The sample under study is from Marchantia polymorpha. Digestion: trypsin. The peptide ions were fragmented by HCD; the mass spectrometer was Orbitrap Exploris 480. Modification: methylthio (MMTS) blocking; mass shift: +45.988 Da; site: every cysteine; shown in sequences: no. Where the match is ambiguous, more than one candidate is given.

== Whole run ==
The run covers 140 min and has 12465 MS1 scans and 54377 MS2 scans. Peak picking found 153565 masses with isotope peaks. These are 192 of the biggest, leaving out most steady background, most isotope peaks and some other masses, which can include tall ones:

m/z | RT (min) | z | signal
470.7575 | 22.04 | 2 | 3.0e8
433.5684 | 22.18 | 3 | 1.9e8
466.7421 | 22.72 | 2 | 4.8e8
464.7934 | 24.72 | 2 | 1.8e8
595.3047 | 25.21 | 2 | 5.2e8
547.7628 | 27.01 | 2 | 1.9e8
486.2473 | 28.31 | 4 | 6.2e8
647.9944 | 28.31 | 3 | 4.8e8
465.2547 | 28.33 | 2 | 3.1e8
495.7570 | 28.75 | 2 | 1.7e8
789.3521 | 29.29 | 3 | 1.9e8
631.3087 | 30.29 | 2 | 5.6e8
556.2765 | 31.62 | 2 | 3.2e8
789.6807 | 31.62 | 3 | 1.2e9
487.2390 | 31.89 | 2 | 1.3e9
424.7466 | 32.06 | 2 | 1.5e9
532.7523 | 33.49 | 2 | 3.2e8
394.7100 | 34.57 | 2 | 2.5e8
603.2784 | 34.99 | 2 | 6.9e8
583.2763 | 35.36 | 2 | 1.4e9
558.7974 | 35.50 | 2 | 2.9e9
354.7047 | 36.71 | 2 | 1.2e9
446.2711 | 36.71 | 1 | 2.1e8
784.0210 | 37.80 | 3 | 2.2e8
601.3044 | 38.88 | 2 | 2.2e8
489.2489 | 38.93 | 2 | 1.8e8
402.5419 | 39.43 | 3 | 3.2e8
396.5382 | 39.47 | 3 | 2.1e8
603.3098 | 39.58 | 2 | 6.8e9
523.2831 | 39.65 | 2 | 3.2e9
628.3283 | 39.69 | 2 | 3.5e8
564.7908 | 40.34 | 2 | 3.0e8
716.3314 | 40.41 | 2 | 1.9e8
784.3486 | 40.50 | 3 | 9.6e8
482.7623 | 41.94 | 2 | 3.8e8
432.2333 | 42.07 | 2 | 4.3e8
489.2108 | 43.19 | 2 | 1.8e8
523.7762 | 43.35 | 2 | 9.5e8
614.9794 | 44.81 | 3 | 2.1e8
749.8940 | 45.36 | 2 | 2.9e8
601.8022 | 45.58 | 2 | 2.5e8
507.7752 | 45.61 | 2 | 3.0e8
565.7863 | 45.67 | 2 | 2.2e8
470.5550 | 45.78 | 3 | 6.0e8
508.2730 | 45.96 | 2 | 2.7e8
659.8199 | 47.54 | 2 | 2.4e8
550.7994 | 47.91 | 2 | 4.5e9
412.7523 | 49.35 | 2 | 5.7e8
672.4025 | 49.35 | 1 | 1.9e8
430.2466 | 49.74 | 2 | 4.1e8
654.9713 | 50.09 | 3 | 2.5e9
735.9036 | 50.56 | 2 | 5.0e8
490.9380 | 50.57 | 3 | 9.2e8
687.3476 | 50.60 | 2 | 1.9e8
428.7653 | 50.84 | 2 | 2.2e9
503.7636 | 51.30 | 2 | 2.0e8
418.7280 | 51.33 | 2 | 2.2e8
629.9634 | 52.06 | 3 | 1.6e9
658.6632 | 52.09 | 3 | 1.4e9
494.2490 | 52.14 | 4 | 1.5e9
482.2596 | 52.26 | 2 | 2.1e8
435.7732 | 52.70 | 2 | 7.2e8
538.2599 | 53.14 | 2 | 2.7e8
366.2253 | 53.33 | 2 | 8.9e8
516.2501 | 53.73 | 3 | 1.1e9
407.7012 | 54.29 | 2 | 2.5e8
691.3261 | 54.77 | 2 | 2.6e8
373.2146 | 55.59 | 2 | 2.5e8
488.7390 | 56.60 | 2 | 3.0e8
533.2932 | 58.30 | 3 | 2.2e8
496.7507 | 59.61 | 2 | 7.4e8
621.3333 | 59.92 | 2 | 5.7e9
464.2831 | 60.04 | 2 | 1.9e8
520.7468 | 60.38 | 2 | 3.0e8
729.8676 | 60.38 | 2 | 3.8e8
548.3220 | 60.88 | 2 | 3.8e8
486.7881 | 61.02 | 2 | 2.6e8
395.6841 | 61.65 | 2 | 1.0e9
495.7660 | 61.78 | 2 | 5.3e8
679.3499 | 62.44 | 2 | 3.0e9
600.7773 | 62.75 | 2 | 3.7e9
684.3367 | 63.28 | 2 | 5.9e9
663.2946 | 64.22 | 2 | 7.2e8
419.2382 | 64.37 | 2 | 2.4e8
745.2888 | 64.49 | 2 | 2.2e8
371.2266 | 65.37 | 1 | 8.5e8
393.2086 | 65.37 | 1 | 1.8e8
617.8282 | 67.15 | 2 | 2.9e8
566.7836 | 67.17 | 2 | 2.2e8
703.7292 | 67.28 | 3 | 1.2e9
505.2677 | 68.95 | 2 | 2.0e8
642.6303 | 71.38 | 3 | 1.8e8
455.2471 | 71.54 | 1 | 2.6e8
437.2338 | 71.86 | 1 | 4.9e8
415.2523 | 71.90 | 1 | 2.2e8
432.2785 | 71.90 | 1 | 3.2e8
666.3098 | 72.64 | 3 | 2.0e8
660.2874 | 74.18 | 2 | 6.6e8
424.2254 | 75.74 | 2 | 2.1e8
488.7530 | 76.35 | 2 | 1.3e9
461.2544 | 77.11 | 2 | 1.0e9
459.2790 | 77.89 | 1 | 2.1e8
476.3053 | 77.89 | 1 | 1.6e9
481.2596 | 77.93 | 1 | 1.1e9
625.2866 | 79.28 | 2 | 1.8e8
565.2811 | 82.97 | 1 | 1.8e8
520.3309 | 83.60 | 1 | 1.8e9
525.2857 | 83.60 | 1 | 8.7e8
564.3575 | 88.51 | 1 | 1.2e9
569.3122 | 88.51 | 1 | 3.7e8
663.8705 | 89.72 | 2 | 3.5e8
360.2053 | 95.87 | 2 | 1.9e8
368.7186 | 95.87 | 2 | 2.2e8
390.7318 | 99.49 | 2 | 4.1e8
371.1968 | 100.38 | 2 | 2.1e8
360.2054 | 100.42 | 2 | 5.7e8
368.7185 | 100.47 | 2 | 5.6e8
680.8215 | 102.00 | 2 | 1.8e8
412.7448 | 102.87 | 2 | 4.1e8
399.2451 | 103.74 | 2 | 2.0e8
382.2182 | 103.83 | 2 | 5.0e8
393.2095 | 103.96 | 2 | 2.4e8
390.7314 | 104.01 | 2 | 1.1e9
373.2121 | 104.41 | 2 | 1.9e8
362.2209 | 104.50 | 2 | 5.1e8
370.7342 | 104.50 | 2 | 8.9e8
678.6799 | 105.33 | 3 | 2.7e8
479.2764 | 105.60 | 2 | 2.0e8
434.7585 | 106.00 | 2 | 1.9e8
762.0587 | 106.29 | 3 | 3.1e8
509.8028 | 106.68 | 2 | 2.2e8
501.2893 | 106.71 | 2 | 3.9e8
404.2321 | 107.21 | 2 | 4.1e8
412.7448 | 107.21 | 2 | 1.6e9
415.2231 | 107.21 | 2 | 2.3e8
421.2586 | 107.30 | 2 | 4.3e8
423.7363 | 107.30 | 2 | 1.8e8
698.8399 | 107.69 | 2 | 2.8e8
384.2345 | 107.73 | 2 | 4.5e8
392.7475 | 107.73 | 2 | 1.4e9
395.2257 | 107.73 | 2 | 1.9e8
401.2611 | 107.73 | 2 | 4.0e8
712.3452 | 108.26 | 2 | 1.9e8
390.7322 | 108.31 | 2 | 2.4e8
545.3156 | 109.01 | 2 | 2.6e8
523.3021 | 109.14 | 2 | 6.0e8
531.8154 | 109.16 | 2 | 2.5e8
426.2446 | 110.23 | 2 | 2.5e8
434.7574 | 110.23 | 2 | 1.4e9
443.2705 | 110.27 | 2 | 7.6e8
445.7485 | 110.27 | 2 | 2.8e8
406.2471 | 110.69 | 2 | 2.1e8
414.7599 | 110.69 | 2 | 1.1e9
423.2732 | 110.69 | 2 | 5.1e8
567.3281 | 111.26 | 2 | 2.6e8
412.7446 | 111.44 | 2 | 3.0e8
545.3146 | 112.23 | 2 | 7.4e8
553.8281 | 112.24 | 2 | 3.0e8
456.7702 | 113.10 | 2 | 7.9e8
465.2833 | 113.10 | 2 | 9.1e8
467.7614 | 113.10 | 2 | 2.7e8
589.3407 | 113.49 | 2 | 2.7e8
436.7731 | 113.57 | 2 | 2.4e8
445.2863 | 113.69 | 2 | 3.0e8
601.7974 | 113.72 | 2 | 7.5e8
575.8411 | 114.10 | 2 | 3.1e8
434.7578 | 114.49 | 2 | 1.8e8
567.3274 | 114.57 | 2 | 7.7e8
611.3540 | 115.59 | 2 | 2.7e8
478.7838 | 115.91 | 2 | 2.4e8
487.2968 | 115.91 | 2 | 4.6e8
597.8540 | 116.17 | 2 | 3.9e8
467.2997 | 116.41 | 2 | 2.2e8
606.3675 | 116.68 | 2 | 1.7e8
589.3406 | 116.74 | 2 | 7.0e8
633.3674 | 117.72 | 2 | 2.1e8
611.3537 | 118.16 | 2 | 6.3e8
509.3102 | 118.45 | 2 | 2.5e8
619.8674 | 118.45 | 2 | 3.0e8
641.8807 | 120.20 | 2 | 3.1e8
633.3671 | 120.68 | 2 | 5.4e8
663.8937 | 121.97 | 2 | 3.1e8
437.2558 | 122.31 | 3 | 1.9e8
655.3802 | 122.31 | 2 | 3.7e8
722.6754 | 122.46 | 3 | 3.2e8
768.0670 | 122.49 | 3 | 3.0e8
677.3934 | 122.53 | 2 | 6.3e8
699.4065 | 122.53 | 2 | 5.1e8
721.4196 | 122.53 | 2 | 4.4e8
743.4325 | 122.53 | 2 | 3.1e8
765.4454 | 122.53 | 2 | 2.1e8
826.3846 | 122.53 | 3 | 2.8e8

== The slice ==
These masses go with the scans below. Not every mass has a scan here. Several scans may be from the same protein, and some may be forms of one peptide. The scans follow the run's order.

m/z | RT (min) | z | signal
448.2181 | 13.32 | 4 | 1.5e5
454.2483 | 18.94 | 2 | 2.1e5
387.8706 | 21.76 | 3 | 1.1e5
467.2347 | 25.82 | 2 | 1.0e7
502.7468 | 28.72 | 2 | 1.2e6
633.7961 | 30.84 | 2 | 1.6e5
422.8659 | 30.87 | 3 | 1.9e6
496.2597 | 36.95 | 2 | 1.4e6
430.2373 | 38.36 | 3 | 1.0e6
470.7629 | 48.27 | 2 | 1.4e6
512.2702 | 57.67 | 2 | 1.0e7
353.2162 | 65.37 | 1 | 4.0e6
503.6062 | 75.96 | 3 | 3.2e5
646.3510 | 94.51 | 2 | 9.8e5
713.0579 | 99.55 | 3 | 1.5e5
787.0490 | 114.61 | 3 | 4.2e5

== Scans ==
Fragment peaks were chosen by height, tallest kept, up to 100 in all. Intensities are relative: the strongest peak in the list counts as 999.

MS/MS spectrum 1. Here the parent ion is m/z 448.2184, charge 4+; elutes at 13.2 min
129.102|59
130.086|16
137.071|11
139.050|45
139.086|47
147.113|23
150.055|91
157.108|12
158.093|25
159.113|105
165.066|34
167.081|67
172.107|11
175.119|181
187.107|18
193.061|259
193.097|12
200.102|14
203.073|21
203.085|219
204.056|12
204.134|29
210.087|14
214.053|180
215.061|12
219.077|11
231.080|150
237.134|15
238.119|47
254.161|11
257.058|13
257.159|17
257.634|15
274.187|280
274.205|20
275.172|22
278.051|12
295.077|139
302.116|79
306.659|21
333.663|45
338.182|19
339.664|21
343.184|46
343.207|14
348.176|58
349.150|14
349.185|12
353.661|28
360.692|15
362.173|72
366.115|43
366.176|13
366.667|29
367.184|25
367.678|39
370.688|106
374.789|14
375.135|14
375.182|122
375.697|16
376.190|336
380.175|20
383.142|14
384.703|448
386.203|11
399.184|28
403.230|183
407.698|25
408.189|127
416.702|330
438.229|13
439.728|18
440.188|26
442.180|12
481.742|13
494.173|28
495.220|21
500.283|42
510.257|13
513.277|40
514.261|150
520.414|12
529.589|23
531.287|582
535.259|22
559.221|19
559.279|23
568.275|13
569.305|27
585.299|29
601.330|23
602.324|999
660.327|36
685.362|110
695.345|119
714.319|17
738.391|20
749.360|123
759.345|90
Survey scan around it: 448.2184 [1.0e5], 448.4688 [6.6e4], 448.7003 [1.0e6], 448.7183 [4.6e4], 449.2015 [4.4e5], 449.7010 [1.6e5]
Possible sequences: unidentified

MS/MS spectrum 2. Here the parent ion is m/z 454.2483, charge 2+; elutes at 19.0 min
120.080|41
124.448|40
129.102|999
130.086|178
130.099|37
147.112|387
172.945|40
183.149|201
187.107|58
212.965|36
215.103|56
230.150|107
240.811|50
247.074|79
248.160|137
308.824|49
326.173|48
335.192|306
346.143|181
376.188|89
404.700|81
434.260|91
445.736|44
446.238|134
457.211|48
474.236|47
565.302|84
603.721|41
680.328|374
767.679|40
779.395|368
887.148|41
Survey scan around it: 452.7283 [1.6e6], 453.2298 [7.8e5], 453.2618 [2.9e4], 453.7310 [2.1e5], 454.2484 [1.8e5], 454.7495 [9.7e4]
Possible sequences:
1) KVDMVSTK: confident, 99%
From: CW-type domain-containing protein (AXG93_2407s1030, A0A176W2T6)
Fragment matches: 129.102 is y1-18 | 147.112 is y1 | 680.328 is y6 | 779.395 is y7 | 335.192 is y3 | 346.143 is int(VDM) | 130.086 is y1-17 | 248.160 is y2 | 230.150 is y2-18 | 434.260 is y4 | 565.302 is y5 | 247.074 is int(DM) | 187.107 is int(VS) | 215.103 is int(VD) | 457.211 is b4-17 | 326.173 is b3-17 | 474.236 is b4 | 445.736 is p-17^2

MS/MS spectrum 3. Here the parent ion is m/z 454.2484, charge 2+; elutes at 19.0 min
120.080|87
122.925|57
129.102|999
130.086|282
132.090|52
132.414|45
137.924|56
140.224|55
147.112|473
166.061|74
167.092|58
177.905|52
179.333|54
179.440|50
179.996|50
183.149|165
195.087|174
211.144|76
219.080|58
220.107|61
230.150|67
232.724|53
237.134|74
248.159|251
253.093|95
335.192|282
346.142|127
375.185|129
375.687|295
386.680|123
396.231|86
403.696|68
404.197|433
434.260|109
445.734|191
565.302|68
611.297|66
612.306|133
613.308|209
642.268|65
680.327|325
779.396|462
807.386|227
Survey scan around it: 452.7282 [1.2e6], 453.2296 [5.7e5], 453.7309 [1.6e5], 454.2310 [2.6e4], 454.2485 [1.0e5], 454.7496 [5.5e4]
The same precursor as scan 2 and at about the same time. Recurring here: scan 2's y1, y2, y3, y4, y5, y6 and y7.
Possible sequences:
1) KVDMVSTK: confident, 99%
From: CW-type domain-containing protein (AXG93_2407s1030, A0A176W2T6)
Fragment matches: 129.102 is y1-18 | 147.112 is y1 | 779.396 is y7 | 680.327 is y6 | 335.192 is y3 | 130.086 is y1-17 | 248.159 is y2 | 445.734 is p-17^2 | 346.142 is int(VDM) | 434.260 is y4 | 211.144 is b2-17 | 565.302 is y5 | 230.150 is y2-18

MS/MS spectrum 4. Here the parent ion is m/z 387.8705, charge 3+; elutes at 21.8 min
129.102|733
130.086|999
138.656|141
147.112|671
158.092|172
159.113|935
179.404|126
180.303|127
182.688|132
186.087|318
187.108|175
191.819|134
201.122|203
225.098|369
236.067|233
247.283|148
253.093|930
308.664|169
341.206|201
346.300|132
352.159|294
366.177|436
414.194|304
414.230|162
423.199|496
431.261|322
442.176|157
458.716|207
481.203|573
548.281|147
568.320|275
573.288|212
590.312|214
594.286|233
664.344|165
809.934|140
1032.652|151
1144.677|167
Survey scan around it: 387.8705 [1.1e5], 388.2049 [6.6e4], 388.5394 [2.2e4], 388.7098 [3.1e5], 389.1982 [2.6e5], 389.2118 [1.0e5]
Possible sequences:
1) DHVELHNAVK: confident, 99%
From: CW-type domain-containing protein (AXG93_2407s1030, A0A176W2T6)
Fragment matches: 130.086 is y1-17 | 159.113 is y3^2 | 253.093 is b2 | 129.102 is y1-18 | 147.112 is y1 | 481.203 is b4 | 423.199 is b7^2 | 366.177 is b6^2 | 225.098 is a2 | 431.261 is y4 | 186.087 is int(NA) | 414.194 is b7-18^2 | 352.159 is b3 | 568.320 is y5 | 594.286 is b5 | 458.716 is b8^2 | 341.206 is y6^2 | 158.092 is int(NA-28) | 414.230 is y4-17

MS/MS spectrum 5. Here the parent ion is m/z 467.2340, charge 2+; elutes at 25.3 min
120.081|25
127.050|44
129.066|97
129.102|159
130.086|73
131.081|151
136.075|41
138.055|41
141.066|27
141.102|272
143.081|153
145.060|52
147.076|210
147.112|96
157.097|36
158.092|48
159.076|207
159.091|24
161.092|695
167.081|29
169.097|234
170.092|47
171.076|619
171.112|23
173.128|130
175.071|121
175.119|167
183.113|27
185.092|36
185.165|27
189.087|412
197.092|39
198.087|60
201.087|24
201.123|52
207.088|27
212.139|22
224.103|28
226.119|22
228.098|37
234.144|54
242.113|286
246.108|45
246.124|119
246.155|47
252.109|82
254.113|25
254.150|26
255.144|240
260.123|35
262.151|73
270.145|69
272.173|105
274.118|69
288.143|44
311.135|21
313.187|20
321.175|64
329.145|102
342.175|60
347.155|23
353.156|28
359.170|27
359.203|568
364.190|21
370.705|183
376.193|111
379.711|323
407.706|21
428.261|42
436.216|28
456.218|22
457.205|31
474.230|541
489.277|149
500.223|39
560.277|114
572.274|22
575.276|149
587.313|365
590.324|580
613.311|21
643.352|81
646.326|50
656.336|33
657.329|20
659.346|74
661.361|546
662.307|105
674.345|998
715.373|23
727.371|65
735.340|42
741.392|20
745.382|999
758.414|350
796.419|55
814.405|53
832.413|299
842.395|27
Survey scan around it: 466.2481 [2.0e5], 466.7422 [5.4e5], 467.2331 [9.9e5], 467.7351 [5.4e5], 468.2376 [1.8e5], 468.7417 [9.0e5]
Possible sequences:
1) TSASIDSPR: confident, 99%
From: Rab-GAP TBC domain-containing protein (AXG93_1054s1580, A0A176WPY1)
Fragment matches: 745.382 is y7 | 674.345 is y6 | 161.092 is a2 | 171.076 is b2-18 | 359.203 is y3 | 474.230 is y4 | 189.087 is b2 | 587.313 is y5 | 832.413 is y8 | 242.113 is b3-18 | 255.144 is y2-17 | 159.076 is int(SA) | 175.119 is y1 | 131.081 is int(SA-28) | 173.128 is int(SI-28) | 272.173 is y2 | 329.145 is b4-18 | 727.371 is y7-18 | 342.175 is y3-17 | 814.405 is y8-18 | 201.123 is int(SI) | 158.092 is y1-17 | 246.108 is int(SAS) | 228.098 is int(SAS-18) | 157.097 is int(SP-28) | 185.092 is int(SP) | 260.123 is b3 | 656.336 is y6-18 | 457.205 is y4-17 | 167.081 is int(SP-18) | 183.113 is int(SI-18) | 141.066 is int(SA-18) | 347.155 is b4 | 456.218 is y4-18 | 407.706 is y8-18^2 | 364.190 is y7-18^2

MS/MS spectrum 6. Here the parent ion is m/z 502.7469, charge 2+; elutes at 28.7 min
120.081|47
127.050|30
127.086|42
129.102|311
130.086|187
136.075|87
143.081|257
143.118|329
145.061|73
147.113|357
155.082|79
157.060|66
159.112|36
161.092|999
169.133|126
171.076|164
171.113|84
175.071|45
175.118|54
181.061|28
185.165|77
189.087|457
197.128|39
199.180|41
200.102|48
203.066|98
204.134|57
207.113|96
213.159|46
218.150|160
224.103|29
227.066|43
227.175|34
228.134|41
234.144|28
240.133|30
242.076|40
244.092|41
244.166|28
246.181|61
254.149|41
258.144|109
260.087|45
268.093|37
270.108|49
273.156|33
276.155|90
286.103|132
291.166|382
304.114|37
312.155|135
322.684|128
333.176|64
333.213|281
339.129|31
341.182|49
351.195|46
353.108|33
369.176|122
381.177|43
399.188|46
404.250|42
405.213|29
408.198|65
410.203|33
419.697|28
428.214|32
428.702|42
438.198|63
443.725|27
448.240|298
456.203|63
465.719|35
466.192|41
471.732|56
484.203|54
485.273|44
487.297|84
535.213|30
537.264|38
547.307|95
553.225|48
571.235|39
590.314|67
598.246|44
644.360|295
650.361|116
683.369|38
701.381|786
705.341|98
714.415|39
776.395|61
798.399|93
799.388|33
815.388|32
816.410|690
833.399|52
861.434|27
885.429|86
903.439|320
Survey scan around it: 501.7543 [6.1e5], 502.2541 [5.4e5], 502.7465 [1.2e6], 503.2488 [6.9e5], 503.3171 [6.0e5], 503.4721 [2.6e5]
Possible sequences:
1) TSDGPVDSVK: confident, 99%
From: Rab-GAP TBC domain-containing protein (AXG93_1054s1580, A0A176WPY1)
Fragment matches: 161.092 is a2 | 701.381 is y7 | 816.410 is y8 | 189.087 is b2 | 147.113 is y1 | 903.439 is y9 | 129.102 is y1-18 | 448.240 is y4 | 644.360 is y6 | 333.213 is y3 | 130.086 is y1-17 | 171.076 is b2-18 | 312.155 is int(PVD) | 286.103 is b3-18 | 322.684 is y6^2 | 169.133 is int(PV-28) | 369.176 is int(DGPV) | 203.066 is int(SD) | 547.307 is y5 | 798.399 is y8-18 | 885.429 is y9-18 | 155.082 is int(GP) | 246.181 is y2 | 270.108 is int(DGP) | 351.195 is y7^2 | 399.188 is int(PVDS) | 175.071 is int(SD-28) | 260.087 is int(SDG) | 127.086 is int(GP-28) | 254.149 is int(GPV) | 242.076 is int(SDG-18) | 197.128 is int(PV) | 683.369 is y7-18 | 304.114 is b3 | 799.388 is y8-17

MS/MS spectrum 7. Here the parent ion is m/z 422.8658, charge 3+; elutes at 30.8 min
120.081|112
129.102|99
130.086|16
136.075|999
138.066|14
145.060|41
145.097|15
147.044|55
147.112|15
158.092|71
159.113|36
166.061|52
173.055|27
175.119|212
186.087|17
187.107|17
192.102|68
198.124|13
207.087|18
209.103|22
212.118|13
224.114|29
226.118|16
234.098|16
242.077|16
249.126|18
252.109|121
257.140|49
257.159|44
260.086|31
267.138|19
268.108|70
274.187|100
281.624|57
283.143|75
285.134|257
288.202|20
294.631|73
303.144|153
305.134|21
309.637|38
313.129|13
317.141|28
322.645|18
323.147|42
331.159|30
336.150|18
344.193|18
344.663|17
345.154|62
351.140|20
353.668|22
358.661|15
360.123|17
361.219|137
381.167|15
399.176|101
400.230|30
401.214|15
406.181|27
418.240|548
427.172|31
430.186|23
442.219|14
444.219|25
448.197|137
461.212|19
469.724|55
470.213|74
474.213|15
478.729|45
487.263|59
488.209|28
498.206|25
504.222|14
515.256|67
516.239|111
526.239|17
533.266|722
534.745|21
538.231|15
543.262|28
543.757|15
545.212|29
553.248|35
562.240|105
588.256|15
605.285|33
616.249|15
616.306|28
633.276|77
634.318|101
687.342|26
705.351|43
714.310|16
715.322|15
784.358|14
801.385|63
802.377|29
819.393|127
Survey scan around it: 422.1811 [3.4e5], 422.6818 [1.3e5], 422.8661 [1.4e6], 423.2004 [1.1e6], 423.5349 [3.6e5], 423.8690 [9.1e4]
Possible sequences:
1) YFHNATN(deam)GSVR: confident, 99%
From: Rab-GAP TBC domain-containing protein (AXG93_1054s1580, A0A176WPY1)
Fragment matches: 136.075 is imm. Y | 533.266 is y5 | 418.240 is y4 | 285.134 is int(FH) | 175.119 is y1 | 448.197 is b3 | 361.219 is y3 | 819.393 is y8 | 252.109 is int(HN) | 120.081 is imm. F | 516.239 is y5-17 | 562.240 is b4 | 634.318 is y6 | 399.176 is int(FHN) | 274.187 is y2 | 633.276 is b5 | 283.143 is a2 | 470.213 is y9-17^2 | 158.092 is y1-17 | 515.256 is y5-18 | 801.385 is y8-18 | 281.624 is b4^2 | 469.724 is y9-18^2 | 257.140 is int(FH-28) | 478.729 is y9^2 | 257.159 is y2-17 | 705.351 is y7 | 323.147 is int(HNA) | 145.060 is int(GS) | 159.113 is int(SV-28) | 605.285 is a5 | 260.086 is int(N(deam)GS) | 400.230 is y4-18 | 545.212 is b4-17 | 224.114 is int(HN-28) | 543.262 is y10-18^2 | 616.306 is y6-18 | 317.141 is b5^2 | 173.055 is int(N(deam)G) | 687.342 is y7-18 | 430.186 is b3-18 | 267.138 is y5^2 | 344.193 is y3-17 | 187.107 is int(SV) | 344.663 is y7-17^2 | 186.087 is int(NA) | 242.077 is int(N(deam)GS-18) | 358.661 is b6-18^2 | 538.231 is b10-17^2 | 616.249 is b5-17 | 401.214 is y4-17

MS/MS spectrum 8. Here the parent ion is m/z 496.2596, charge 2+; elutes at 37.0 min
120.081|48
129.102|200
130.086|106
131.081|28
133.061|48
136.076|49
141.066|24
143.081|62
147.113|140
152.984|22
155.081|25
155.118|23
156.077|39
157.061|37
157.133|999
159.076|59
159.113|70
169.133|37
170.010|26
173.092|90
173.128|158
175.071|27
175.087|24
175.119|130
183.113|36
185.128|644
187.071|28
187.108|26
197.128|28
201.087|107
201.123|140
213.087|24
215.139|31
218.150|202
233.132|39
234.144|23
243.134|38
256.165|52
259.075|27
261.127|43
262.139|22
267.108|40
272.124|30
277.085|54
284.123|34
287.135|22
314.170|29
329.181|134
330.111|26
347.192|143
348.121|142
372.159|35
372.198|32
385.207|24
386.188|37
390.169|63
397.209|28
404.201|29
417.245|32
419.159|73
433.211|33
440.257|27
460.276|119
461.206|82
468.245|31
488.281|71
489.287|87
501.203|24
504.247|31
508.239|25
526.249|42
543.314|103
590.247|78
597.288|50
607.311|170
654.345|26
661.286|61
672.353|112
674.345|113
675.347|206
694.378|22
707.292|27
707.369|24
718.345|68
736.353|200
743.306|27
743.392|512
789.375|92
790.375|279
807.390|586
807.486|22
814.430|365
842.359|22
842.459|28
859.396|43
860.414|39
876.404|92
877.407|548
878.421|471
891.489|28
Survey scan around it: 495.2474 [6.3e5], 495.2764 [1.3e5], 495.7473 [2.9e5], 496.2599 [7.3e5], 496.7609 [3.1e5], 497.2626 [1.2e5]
Possible sequences:
1) LAAEM(ox)IEAK: confident, 99%
From: Rab-GAP TBC domain-containing protein (AXG93_1054s1580, A0A176WPY1)
Fragment matches: 157.133 is a2 | 185.128 is b2 | 807.390 is y7 | 743.392 is y7-64 | 878.421 is y8 | 814.430 is y8-64 | 218.150 is y2 | 129.102 is y1-18 | 736.353 is y6 | 607.311 is y5 | 347.192 is y3 | 348.121 is int(AEM(ox)) | 201.123 is y2-17 | 147.113 is y1 | 329.181 is y3-18 | 460.276 is y4 | 672.353 is y6-64 | 201.087 is int(AE) | 130.086 is y1-17 | 543.314 is y5-64 | 789.375 is y7-18 | 173.092 is int(AE-28) | 461.206 is int(AEM(ox)I) | 419.159 is int(AAEM(ox)) | 718.345 is y6-18 | 390.169 is int(EM(ox)I) | 143.081 is int(AA) | 277.085 is int(EM(ox)) | 256.165 is b3 | 261.127 is int(M(ox)I) | 233.132 is int(M(ox)I-28) | 860.414 is y8-18 | 243.134 is int(IE) | 372.159 is int(EM(ox)I-18) | 372.198 is y7-64^2 | 468.245 is b5-64 | 215.139 is int(IE-28) | 272.124 is int(AAE) | 314.170 is int(IEA) | 404.201 is y7^2 | 259.075 is int(EM(ox)-18) | 330.111 is int(AEM(ox)-18) | 385.207 is b4
Likely also present: ISDGEALER, 2+, precursor 495.25. Ions: 175.119 is y1 | 417.245 is y3 | 488.281 is y4 | 674.345 is y6 | 876.404 is y8

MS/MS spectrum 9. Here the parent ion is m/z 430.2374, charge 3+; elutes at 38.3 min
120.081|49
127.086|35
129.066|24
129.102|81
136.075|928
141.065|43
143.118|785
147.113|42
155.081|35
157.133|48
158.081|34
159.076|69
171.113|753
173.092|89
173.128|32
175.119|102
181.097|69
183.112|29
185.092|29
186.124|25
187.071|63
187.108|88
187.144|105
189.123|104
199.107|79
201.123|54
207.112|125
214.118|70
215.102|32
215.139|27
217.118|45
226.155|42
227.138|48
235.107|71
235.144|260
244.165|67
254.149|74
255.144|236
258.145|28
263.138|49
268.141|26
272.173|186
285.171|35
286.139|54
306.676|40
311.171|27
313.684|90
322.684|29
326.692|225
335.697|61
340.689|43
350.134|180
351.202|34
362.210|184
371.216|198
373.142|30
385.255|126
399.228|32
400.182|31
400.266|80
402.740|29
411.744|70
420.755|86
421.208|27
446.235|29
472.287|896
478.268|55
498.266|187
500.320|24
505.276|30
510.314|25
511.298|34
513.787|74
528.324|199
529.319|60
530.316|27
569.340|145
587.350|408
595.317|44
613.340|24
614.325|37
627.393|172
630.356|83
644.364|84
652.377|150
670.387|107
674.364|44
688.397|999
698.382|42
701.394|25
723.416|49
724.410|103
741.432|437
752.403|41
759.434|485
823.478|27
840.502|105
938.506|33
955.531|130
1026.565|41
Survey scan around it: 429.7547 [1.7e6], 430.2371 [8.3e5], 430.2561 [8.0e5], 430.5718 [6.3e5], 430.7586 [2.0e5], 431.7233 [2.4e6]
Possible sequences:
1) VYADVNVQRPK: confident, 99%
From: non-specific serine/threonine protein kinase (AXG93_1617s1020, A0A176W6M7)
Fragment matches: 136.075 is imm. Y | 741.432 is y6 | 235.144 is a2 | 528.324 is y4 | 371.216 is y6^2 | 350.134 is int(YAD) | 627.393 is y5 | 955.531 is y8 | 840.502 is y7 | 724.410 is y6-17 | 420.755 is y7^2 | 129.102 is y1-18 | 400.266 is y3 | 513.787 is y9^2 | 244.165 is y2 | 478.268 is y8^2 | 286.139 is int(ADV) | 263.138 is b2 | 227.138 is y2-17 | 595.317 is y10^2 | 147.113 is y1 | 226.155 is y2-18 | 1026.565 is y9 | 511.298 is y4-17 | 938.506 is y8-17 | 400.182 is int(ADVN) | 505.276 is y9-17^2 | 823.478 is y7-17 | 510.314 is y4-18

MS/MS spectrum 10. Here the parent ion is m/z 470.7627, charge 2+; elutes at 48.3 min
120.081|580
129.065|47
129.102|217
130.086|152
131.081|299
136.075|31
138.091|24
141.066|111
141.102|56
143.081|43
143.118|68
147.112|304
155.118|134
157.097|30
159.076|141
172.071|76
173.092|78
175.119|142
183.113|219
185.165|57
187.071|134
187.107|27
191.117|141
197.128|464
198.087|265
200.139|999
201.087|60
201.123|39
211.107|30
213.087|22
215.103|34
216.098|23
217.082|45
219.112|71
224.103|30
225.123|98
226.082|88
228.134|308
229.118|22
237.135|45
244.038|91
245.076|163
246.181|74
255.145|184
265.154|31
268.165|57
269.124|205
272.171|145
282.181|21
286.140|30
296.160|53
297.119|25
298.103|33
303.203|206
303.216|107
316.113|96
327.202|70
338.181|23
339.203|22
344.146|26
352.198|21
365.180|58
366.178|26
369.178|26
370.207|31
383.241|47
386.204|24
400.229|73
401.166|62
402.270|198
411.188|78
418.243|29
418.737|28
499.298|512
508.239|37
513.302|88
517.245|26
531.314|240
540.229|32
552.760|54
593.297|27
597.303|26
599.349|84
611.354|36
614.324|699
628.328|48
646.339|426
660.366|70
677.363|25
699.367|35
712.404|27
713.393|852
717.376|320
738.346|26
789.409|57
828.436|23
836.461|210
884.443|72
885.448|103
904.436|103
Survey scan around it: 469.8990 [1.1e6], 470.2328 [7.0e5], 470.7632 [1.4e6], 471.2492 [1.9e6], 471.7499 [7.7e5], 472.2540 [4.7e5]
Possible sequences:
1) NLVDVQPR: confident, 99%
From: CW-type domain-containing protein (AXG93_2407s1030, A0A176W2T6)
Fragment matches: 200.139 is a2 | 713.393 is y6 | 614.324 is y5 | 499.298 is y4 | 228.134 is b2 | 255.145 is y2-17 | 272.171 is y2 | 175.119 is y1 | 400.229 is y3 | 327.202 is b3 | 211.107 is b2-17 | 597.303 is y5-17
Likely also present: SAFAEDEELDKR, 3+, precursor 470.56. Ions: 159.076 is b2 | 303.216 is y2 | 418.243 is y3 | 660.366 is y5 | 789.409 is y6 | 904.436 is y7

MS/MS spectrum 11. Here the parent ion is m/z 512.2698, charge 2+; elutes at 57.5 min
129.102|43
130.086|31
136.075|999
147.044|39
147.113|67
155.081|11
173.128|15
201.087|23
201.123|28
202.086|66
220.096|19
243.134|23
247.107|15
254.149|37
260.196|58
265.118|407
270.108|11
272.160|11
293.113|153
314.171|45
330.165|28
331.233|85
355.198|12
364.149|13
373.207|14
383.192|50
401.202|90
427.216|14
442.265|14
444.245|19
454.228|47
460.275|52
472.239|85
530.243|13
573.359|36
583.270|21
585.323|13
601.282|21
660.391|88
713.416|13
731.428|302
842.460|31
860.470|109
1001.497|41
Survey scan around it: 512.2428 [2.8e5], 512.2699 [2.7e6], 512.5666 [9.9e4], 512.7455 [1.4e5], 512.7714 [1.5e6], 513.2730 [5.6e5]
Possible sequences:
1) YEASLEAIK: confident, 99%
From: Rab-GAP TBC domain-containing protein (AXG93_1054s1580, A0A176WPY1)
Fragment matches: 136.075 is imm. Y | 265.118 is a2 | 731.428 is y7 | 293.113 is b2 | 860.470 is y8 | 401.202 is int(EASL) | 660.391 is y6 | 331.233 is y3 | 147.113 is y1 | 260.196 is y2 | 460.275 is y4 | 314.171 is int(LEA) | 129.102 is y1-18 | 254.149 is int(ASL-18) | 573.359 is y5 | 130.086 is y1-17 | 842.460 is y8-18 | 330.165 is int(SLE) | 201.123 is int(SL) | 201.087 is int(EA) | 243.134 is int(LE) | 173.128 is int(SL-28) | 442.265 is y4-18 | 713.416 is y7-18 | 364.149 is b3 | 272.160 is int(ASL)

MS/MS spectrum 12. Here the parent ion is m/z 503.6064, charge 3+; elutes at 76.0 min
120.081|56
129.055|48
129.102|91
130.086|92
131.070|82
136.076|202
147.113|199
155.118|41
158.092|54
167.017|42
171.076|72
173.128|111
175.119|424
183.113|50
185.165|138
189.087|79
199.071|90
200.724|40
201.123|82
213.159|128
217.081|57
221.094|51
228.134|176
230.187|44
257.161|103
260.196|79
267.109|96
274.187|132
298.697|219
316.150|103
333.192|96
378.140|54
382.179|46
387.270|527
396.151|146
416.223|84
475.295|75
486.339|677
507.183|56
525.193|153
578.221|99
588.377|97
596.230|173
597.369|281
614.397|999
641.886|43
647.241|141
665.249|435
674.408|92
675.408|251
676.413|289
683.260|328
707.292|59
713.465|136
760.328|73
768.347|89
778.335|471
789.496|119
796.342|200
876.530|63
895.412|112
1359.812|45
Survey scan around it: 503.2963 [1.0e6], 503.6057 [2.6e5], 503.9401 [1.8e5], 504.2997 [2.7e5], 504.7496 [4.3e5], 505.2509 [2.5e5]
Possible sequences:
1) EEHEASLVQVLVR: confident, 99%
From: Rab-GAP TBC domain-containing protein (AXG93_1054s1580, A0A176WPY1)
Fragment matches: 614.397 is y5 | 486.339 is y4 | 387.270 is y3 | 778.335 is b7-18 | 665.249 is b6-18 | 175.119 is y1 | 683.260 is b6 | 597.369 is y5-17 | 796.342 is b7 | 228.134 is int(VQ) | 596.230 is b5 | 525.193 is b4 | 396.151 is b3 | 185.165 is int(LV-28) | 713.465 is y6 | 274.187 is y2 | 213.159 is int(LV) | 895.412 is b8 | 173.128 is int(SL-28) | 257.161 is y2-17 | 578.221 is b5-18 | 267.109 is int(EH) | 768.347 is a7 | 201.123 is int(SL) | 507.183 is b4-18 | 378.140 is b3-18 | 158.092 is y1-17 | 183.113 is int(SL-18)

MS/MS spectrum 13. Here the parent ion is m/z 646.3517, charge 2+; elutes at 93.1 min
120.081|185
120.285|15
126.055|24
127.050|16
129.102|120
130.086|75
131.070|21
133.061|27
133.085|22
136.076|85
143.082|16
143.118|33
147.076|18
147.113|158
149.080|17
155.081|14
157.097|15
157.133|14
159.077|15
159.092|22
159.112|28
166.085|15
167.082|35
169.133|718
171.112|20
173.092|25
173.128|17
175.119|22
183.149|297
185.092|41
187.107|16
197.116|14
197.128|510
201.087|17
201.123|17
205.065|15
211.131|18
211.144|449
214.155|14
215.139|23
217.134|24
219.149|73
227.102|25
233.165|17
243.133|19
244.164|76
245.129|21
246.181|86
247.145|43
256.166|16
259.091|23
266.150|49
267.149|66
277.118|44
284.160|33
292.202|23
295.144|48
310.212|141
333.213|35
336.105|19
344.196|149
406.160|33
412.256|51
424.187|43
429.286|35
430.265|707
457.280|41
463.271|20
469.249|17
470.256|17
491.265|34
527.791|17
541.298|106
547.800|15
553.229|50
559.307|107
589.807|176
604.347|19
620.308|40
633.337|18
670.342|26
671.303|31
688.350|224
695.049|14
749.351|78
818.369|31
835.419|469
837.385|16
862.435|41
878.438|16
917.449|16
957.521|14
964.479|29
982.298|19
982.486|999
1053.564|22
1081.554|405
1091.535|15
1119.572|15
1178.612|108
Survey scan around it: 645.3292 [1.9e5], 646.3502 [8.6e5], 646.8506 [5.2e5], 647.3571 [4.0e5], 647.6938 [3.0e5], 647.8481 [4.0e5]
Possible sequences:
1) LPVFFEEPSVK: confident, 99%
From: Rab-GAP TBC domain-containing protein (AXG93_1054s1580, A0A176WPY1)
Fragment matches: 982.486 is y8 | 169.133 is int(PV-28) | 430.265 is y4 | 197.128 is int(PV) | 835.419 is y7 | 211.144 is b2 | 1081.554 is y9 | 183.149 is a2 | 688.350 is y6 | 120.081 is imm. F | 589.807 is y10^2 | 147.113 is y1 | 344.196 is int(PVF) | 310.212 is b3 | 129.102 is y1-18 | 1178.612 is y10 | 559.307 is y5 | 541.298 is y5-18 | 246.181 is y2 | 749.351 is int(PVFFEE) | 130.086 is y1-17 | 219.149 is int(VF-28) | 267.149 is int(FF-28) | 412.256 is y4-18 | 553.229 is int(FFEE) | 266.150 is int(PSV-18) | 295.144 is int(FF) | 277.118 is int(FE) | 247.145 is int(VF) | 424.187 is int(FFE) | 862.435 is b7 | 185.092 is int(PS) | 457.280 is b4 | 620.308 is int(PVFFE) | 429.286 is a4 | 333.213 is y3 | 167.082 is int(PS-18) | 491.265 is int(PVFF) | 284.160 is int(PSV) | 406.160 is int(FEE) | 964.479 is y8-18 | 159.112 is int(SV-28) | 670.342 is y6-18 | 227.102 is int(EP) | 292.202 is b3-18 | 259.091 is int(EE) | 604.347 is b5 | 187.107 is int(SV) | 157.097 is int(PS-28)

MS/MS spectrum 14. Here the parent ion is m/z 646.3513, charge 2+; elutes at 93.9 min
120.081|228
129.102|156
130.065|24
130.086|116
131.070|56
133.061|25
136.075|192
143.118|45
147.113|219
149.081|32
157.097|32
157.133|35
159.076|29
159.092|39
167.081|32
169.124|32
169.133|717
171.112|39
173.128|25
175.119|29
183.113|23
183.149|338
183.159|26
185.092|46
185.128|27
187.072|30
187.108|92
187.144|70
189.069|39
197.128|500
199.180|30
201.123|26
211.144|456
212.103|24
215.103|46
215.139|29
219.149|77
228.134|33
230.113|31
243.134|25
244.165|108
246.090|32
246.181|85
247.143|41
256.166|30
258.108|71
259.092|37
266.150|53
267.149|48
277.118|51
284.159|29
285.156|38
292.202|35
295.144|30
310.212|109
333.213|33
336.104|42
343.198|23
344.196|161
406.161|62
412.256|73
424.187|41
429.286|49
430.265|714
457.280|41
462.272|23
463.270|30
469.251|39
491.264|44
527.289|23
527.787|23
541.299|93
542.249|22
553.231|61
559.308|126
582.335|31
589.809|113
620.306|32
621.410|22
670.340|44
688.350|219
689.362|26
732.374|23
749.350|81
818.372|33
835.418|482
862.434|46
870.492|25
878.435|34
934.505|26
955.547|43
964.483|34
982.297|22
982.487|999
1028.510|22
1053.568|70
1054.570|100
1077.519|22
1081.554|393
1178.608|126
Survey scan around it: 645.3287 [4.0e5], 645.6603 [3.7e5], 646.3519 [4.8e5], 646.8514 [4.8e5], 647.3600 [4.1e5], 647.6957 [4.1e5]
The same precursor as scan 13. The peaks in common include scan 13's y4, y5, y6, y7, y8, y9, y10 and y10^2.
Possible sequences:
1) LPVFFEEPSVK: confident, 99%
From: Rab-GAP TBC domain-containing protein (AXG93_1054s1580, A0A176WPY1)
Fragment matches: 982.487 is y8 | 169.133 is int(PV-28) | 430.265 is y4 | 197.128 is int(PV) | 835.418 is y7 | 211.144 is b2 | 1081.554 is y9 | 183.149 is a2 | 120.081 is imm. F | 147.113 is y1 | 688.350 is y6 | 344.196 is int(PVF) | 129.102 is y1-18 | 1178.608 is y10 | 559.308 is y5 | 130.086 is y1-17 | 589.809 is y10^2 | 310.212 is b3 | 541.299 is y5-18 | 187.108 is int(SV) | 246.181 is y2 | 749.350 is int(PVFFEE) | 219.149 is int(VF-28) | 412.256 is y4-18 | 406.161 is int(FEE) | 553.231 is int(FFEE) | 266.150 is int(PSV-18) | 277.118 is int(FE) | 429.286 is a4 | 267.149 is int(FF-28) | 862.434 is b7 | 185.092 is int(PS) | 670.340 is y6-18 | 491.264 is int(PVFF) | 424.187 is int(FFE) | 457.280 is b4 | 247.143 is int(VF) | 259.092 is int(EE) | 292.202 is b3-18 | 964.483 is y8-18 | 333.213 is y3 | 157.097 is int(PS-28) | 620.306 is int(PVFFE) | 167.081 is int(PS-18) | 295.144 is int(FF) | 284.159 is int(PSV) | 1028.510 is b9-18

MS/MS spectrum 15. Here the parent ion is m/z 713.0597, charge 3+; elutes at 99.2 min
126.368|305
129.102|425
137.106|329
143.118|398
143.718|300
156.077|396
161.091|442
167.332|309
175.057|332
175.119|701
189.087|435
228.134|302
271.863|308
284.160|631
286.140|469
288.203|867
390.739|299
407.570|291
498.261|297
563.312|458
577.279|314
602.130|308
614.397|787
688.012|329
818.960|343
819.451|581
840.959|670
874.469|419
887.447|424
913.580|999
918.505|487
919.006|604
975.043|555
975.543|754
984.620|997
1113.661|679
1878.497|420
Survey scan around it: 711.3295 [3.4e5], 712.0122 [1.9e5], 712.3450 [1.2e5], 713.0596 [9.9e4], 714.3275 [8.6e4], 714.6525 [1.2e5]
Possible sequences:
1) STLAQKEEHEASLVQVLVR: confident, 99%
From: Rab-GAP TBC domain-containing protein (AXG93_1054s1580, A0A176WPY1)
Fragment matches: 913.580 is y8 | 984.620 is y9 | 614.397 is y5 | 975.543 is y17^2 isotope | 175.119 is y1 | 1113.661 is y10 | 284.160 is b3-18 | 919.006 is y16^2 isotope | 975.043 is y17^2 | 918.505 is y16^2 | 161.091 is a2 | 189.087 is b2 | 887.447 is b8 | 874.469 is y15-17^2 | 818.960 is y14^2 | 577.279 is b10^2 | 228.134 is int(VQ)

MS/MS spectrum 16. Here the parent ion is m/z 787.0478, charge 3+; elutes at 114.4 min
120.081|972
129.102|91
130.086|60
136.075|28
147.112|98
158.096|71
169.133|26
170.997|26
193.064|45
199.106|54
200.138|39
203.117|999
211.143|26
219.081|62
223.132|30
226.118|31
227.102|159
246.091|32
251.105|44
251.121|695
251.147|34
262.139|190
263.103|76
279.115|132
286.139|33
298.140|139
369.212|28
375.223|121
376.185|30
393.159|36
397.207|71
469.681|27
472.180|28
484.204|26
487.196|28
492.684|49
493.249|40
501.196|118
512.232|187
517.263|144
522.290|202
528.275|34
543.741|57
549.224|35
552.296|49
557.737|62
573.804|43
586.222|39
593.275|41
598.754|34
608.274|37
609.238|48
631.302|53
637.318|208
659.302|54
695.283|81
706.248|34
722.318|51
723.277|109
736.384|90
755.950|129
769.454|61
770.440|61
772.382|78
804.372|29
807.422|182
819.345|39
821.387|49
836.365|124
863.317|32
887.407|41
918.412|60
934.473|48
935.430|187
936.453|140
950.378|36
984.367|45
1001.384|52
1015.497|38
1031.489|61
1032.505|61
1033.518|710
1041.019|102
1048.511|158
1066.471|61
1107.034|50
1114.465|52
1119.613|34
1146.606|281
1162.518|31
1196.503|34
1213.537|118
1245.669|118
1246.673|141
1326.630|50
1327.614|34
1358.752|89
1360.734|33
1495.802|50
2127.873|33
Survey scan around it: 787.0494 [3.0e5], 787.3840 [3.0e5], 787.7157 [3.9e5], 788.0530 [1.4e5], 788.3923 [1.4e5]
Possible sequences:
1) FMNNDNQHLVLPEAVDFLDK: confident, 99%
From: non-specific serine/threonine protein kinase (AXG93_1617s1020, A0A176W6M7)
Fragment matches: 120.081 is imm. F | 1033.518 is y9 | 251.121 is a2 | 1146.606 is y10 | 637.318 is y5 | 522.290 is y4 | 262.139 is y2 | 512.232 is int(PEAVD) | 807.422 is y7 | 227.102 is int(PE) | 517.263 is y9^2 | 1246.673 is y11 isotope | 298.140 is int(PEA) | 279.115 is b2 | 375.223 is y3 | 1213.537 is b10 | 1245.669 is y11 | 501.196 is b8^2 | 1041.019 is y18^2 | 147.112 is y1 | 129.102 is y1-18 | 736.384 is y6 | 1358.752 is y12 | 263.103 is int(DF) | 397.207 is int(PEAV) | 557.737 is b9^2 | 1032.505 is y18-17^2 | 130.086 is y1-17 | 659.302 is int(PEAVDF) | 199.106 is int(PE-28) | 1114.465 is b9 | 1001.384 is b8 | 1326.630 is b11 | 1495.802 is y13 | 492.684 is b8-17^2 | 984.367 is b8-17 | 573.804 is y10^2 | 493.249 is int(NQHL) | 1015.497 is y9-18 | 393.159 is b3 | 549.224 is b9-17^2 | 251.147 is int(HL) | 1196.503 is b10-17 | 598.754 is b10-17^2 | 286.139 is int(AVD) | 246.091 is int(MN) | 376.185 is int(DFL) | 472.180 is int(NDNQ) | 211.143 is int(LP)

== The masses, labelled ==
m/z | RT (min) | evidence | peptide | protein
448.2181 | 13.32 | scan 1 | not assigned | -
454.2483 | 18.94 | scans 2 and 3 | KVDMVSTK | CW-type domain-containing protein (A0A176W2T6)
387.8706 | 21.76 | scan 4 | DHVELHNAVK | CW-type domain-containing protein (A0A176W2T6)
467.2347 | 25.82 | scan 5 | TSASIDSPR | Rab-GAP TBC domain-containing protein (A0A176WPY1)
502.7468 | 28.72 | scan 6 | TSDGPVDSVK | Rab-GAP TBC domain-containing protein (A0A176WPY1)
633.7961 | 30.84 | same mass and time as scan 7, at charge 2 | YFHNATN(deam)GSVR | Rab-GAP TBC domain-containing protein (A0A176WPY1)
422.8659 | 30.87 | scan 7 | YFHNATN(deam)GSVR | Rab-GAP TBC domain-containing protein (A0A176WPY1)
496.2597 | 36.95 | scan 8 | LAAEM(ox)IEAK | Rab-GAP TBC domain-containing protein (A0A176WPY1)
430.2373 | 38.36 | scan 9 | VYADVNVQRPK | non-specific serine/threonine protein kinase (A0A176W6M7)
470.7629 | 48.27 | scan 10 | NLVDVQPR | CW-type domain-containing protein (A0A176W2T6)
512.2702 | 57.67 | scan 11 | YEASLEAIK | Rab-GAP TBC domain-containing protein (A0A176WPY1)
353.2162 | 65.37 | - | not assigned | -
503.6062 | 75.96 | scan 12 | EEHEASLVQVLVR | Rab-GAP TBC domain-containing protein (A0A176WPY1)
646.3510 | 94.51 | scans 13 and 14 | LPVFFEEPSVK | Rab-GAP TBC domain-containing protein (A0A176WPY1)
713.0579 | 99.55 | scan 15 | STLAQKEEHEASLVQVLVR | Rab-GAP TBC domain-containing protein (A0A176WPY1)
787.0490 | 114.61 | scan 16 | FMNNDNQHLVLPEAVDFLDK | non-specific serine/threonine protein kinase (A0A176W6M7)

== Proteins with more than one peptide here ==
- Scans 2, 3, 4 and 10: 3 peptides of CW-type domain-containing protein (AXG93_2407s1030, A0A176W2T6). These scans cover residues 681-688, 691-698 and 1615-1624 of its 1820 residues.
- Scans 5, 6, 7, 8, 11, 12, 13, 14 and 15: 8 peptides of Rab-GAP TBC domain-containing protein (AXG93_1054s1580, A0A176WPY1). These scans cover residues 173-182, 639-649, 738-756, 780-797, 859-869 and 899-907 of its 966 residues.
- Scans 9 and 16: 2 peptides of non-specific serine/threonine protein kinase (AXG93_1617s1020, A0A176W6M7). These scans cover residues 94-104 and 367-386 of its 422 residues.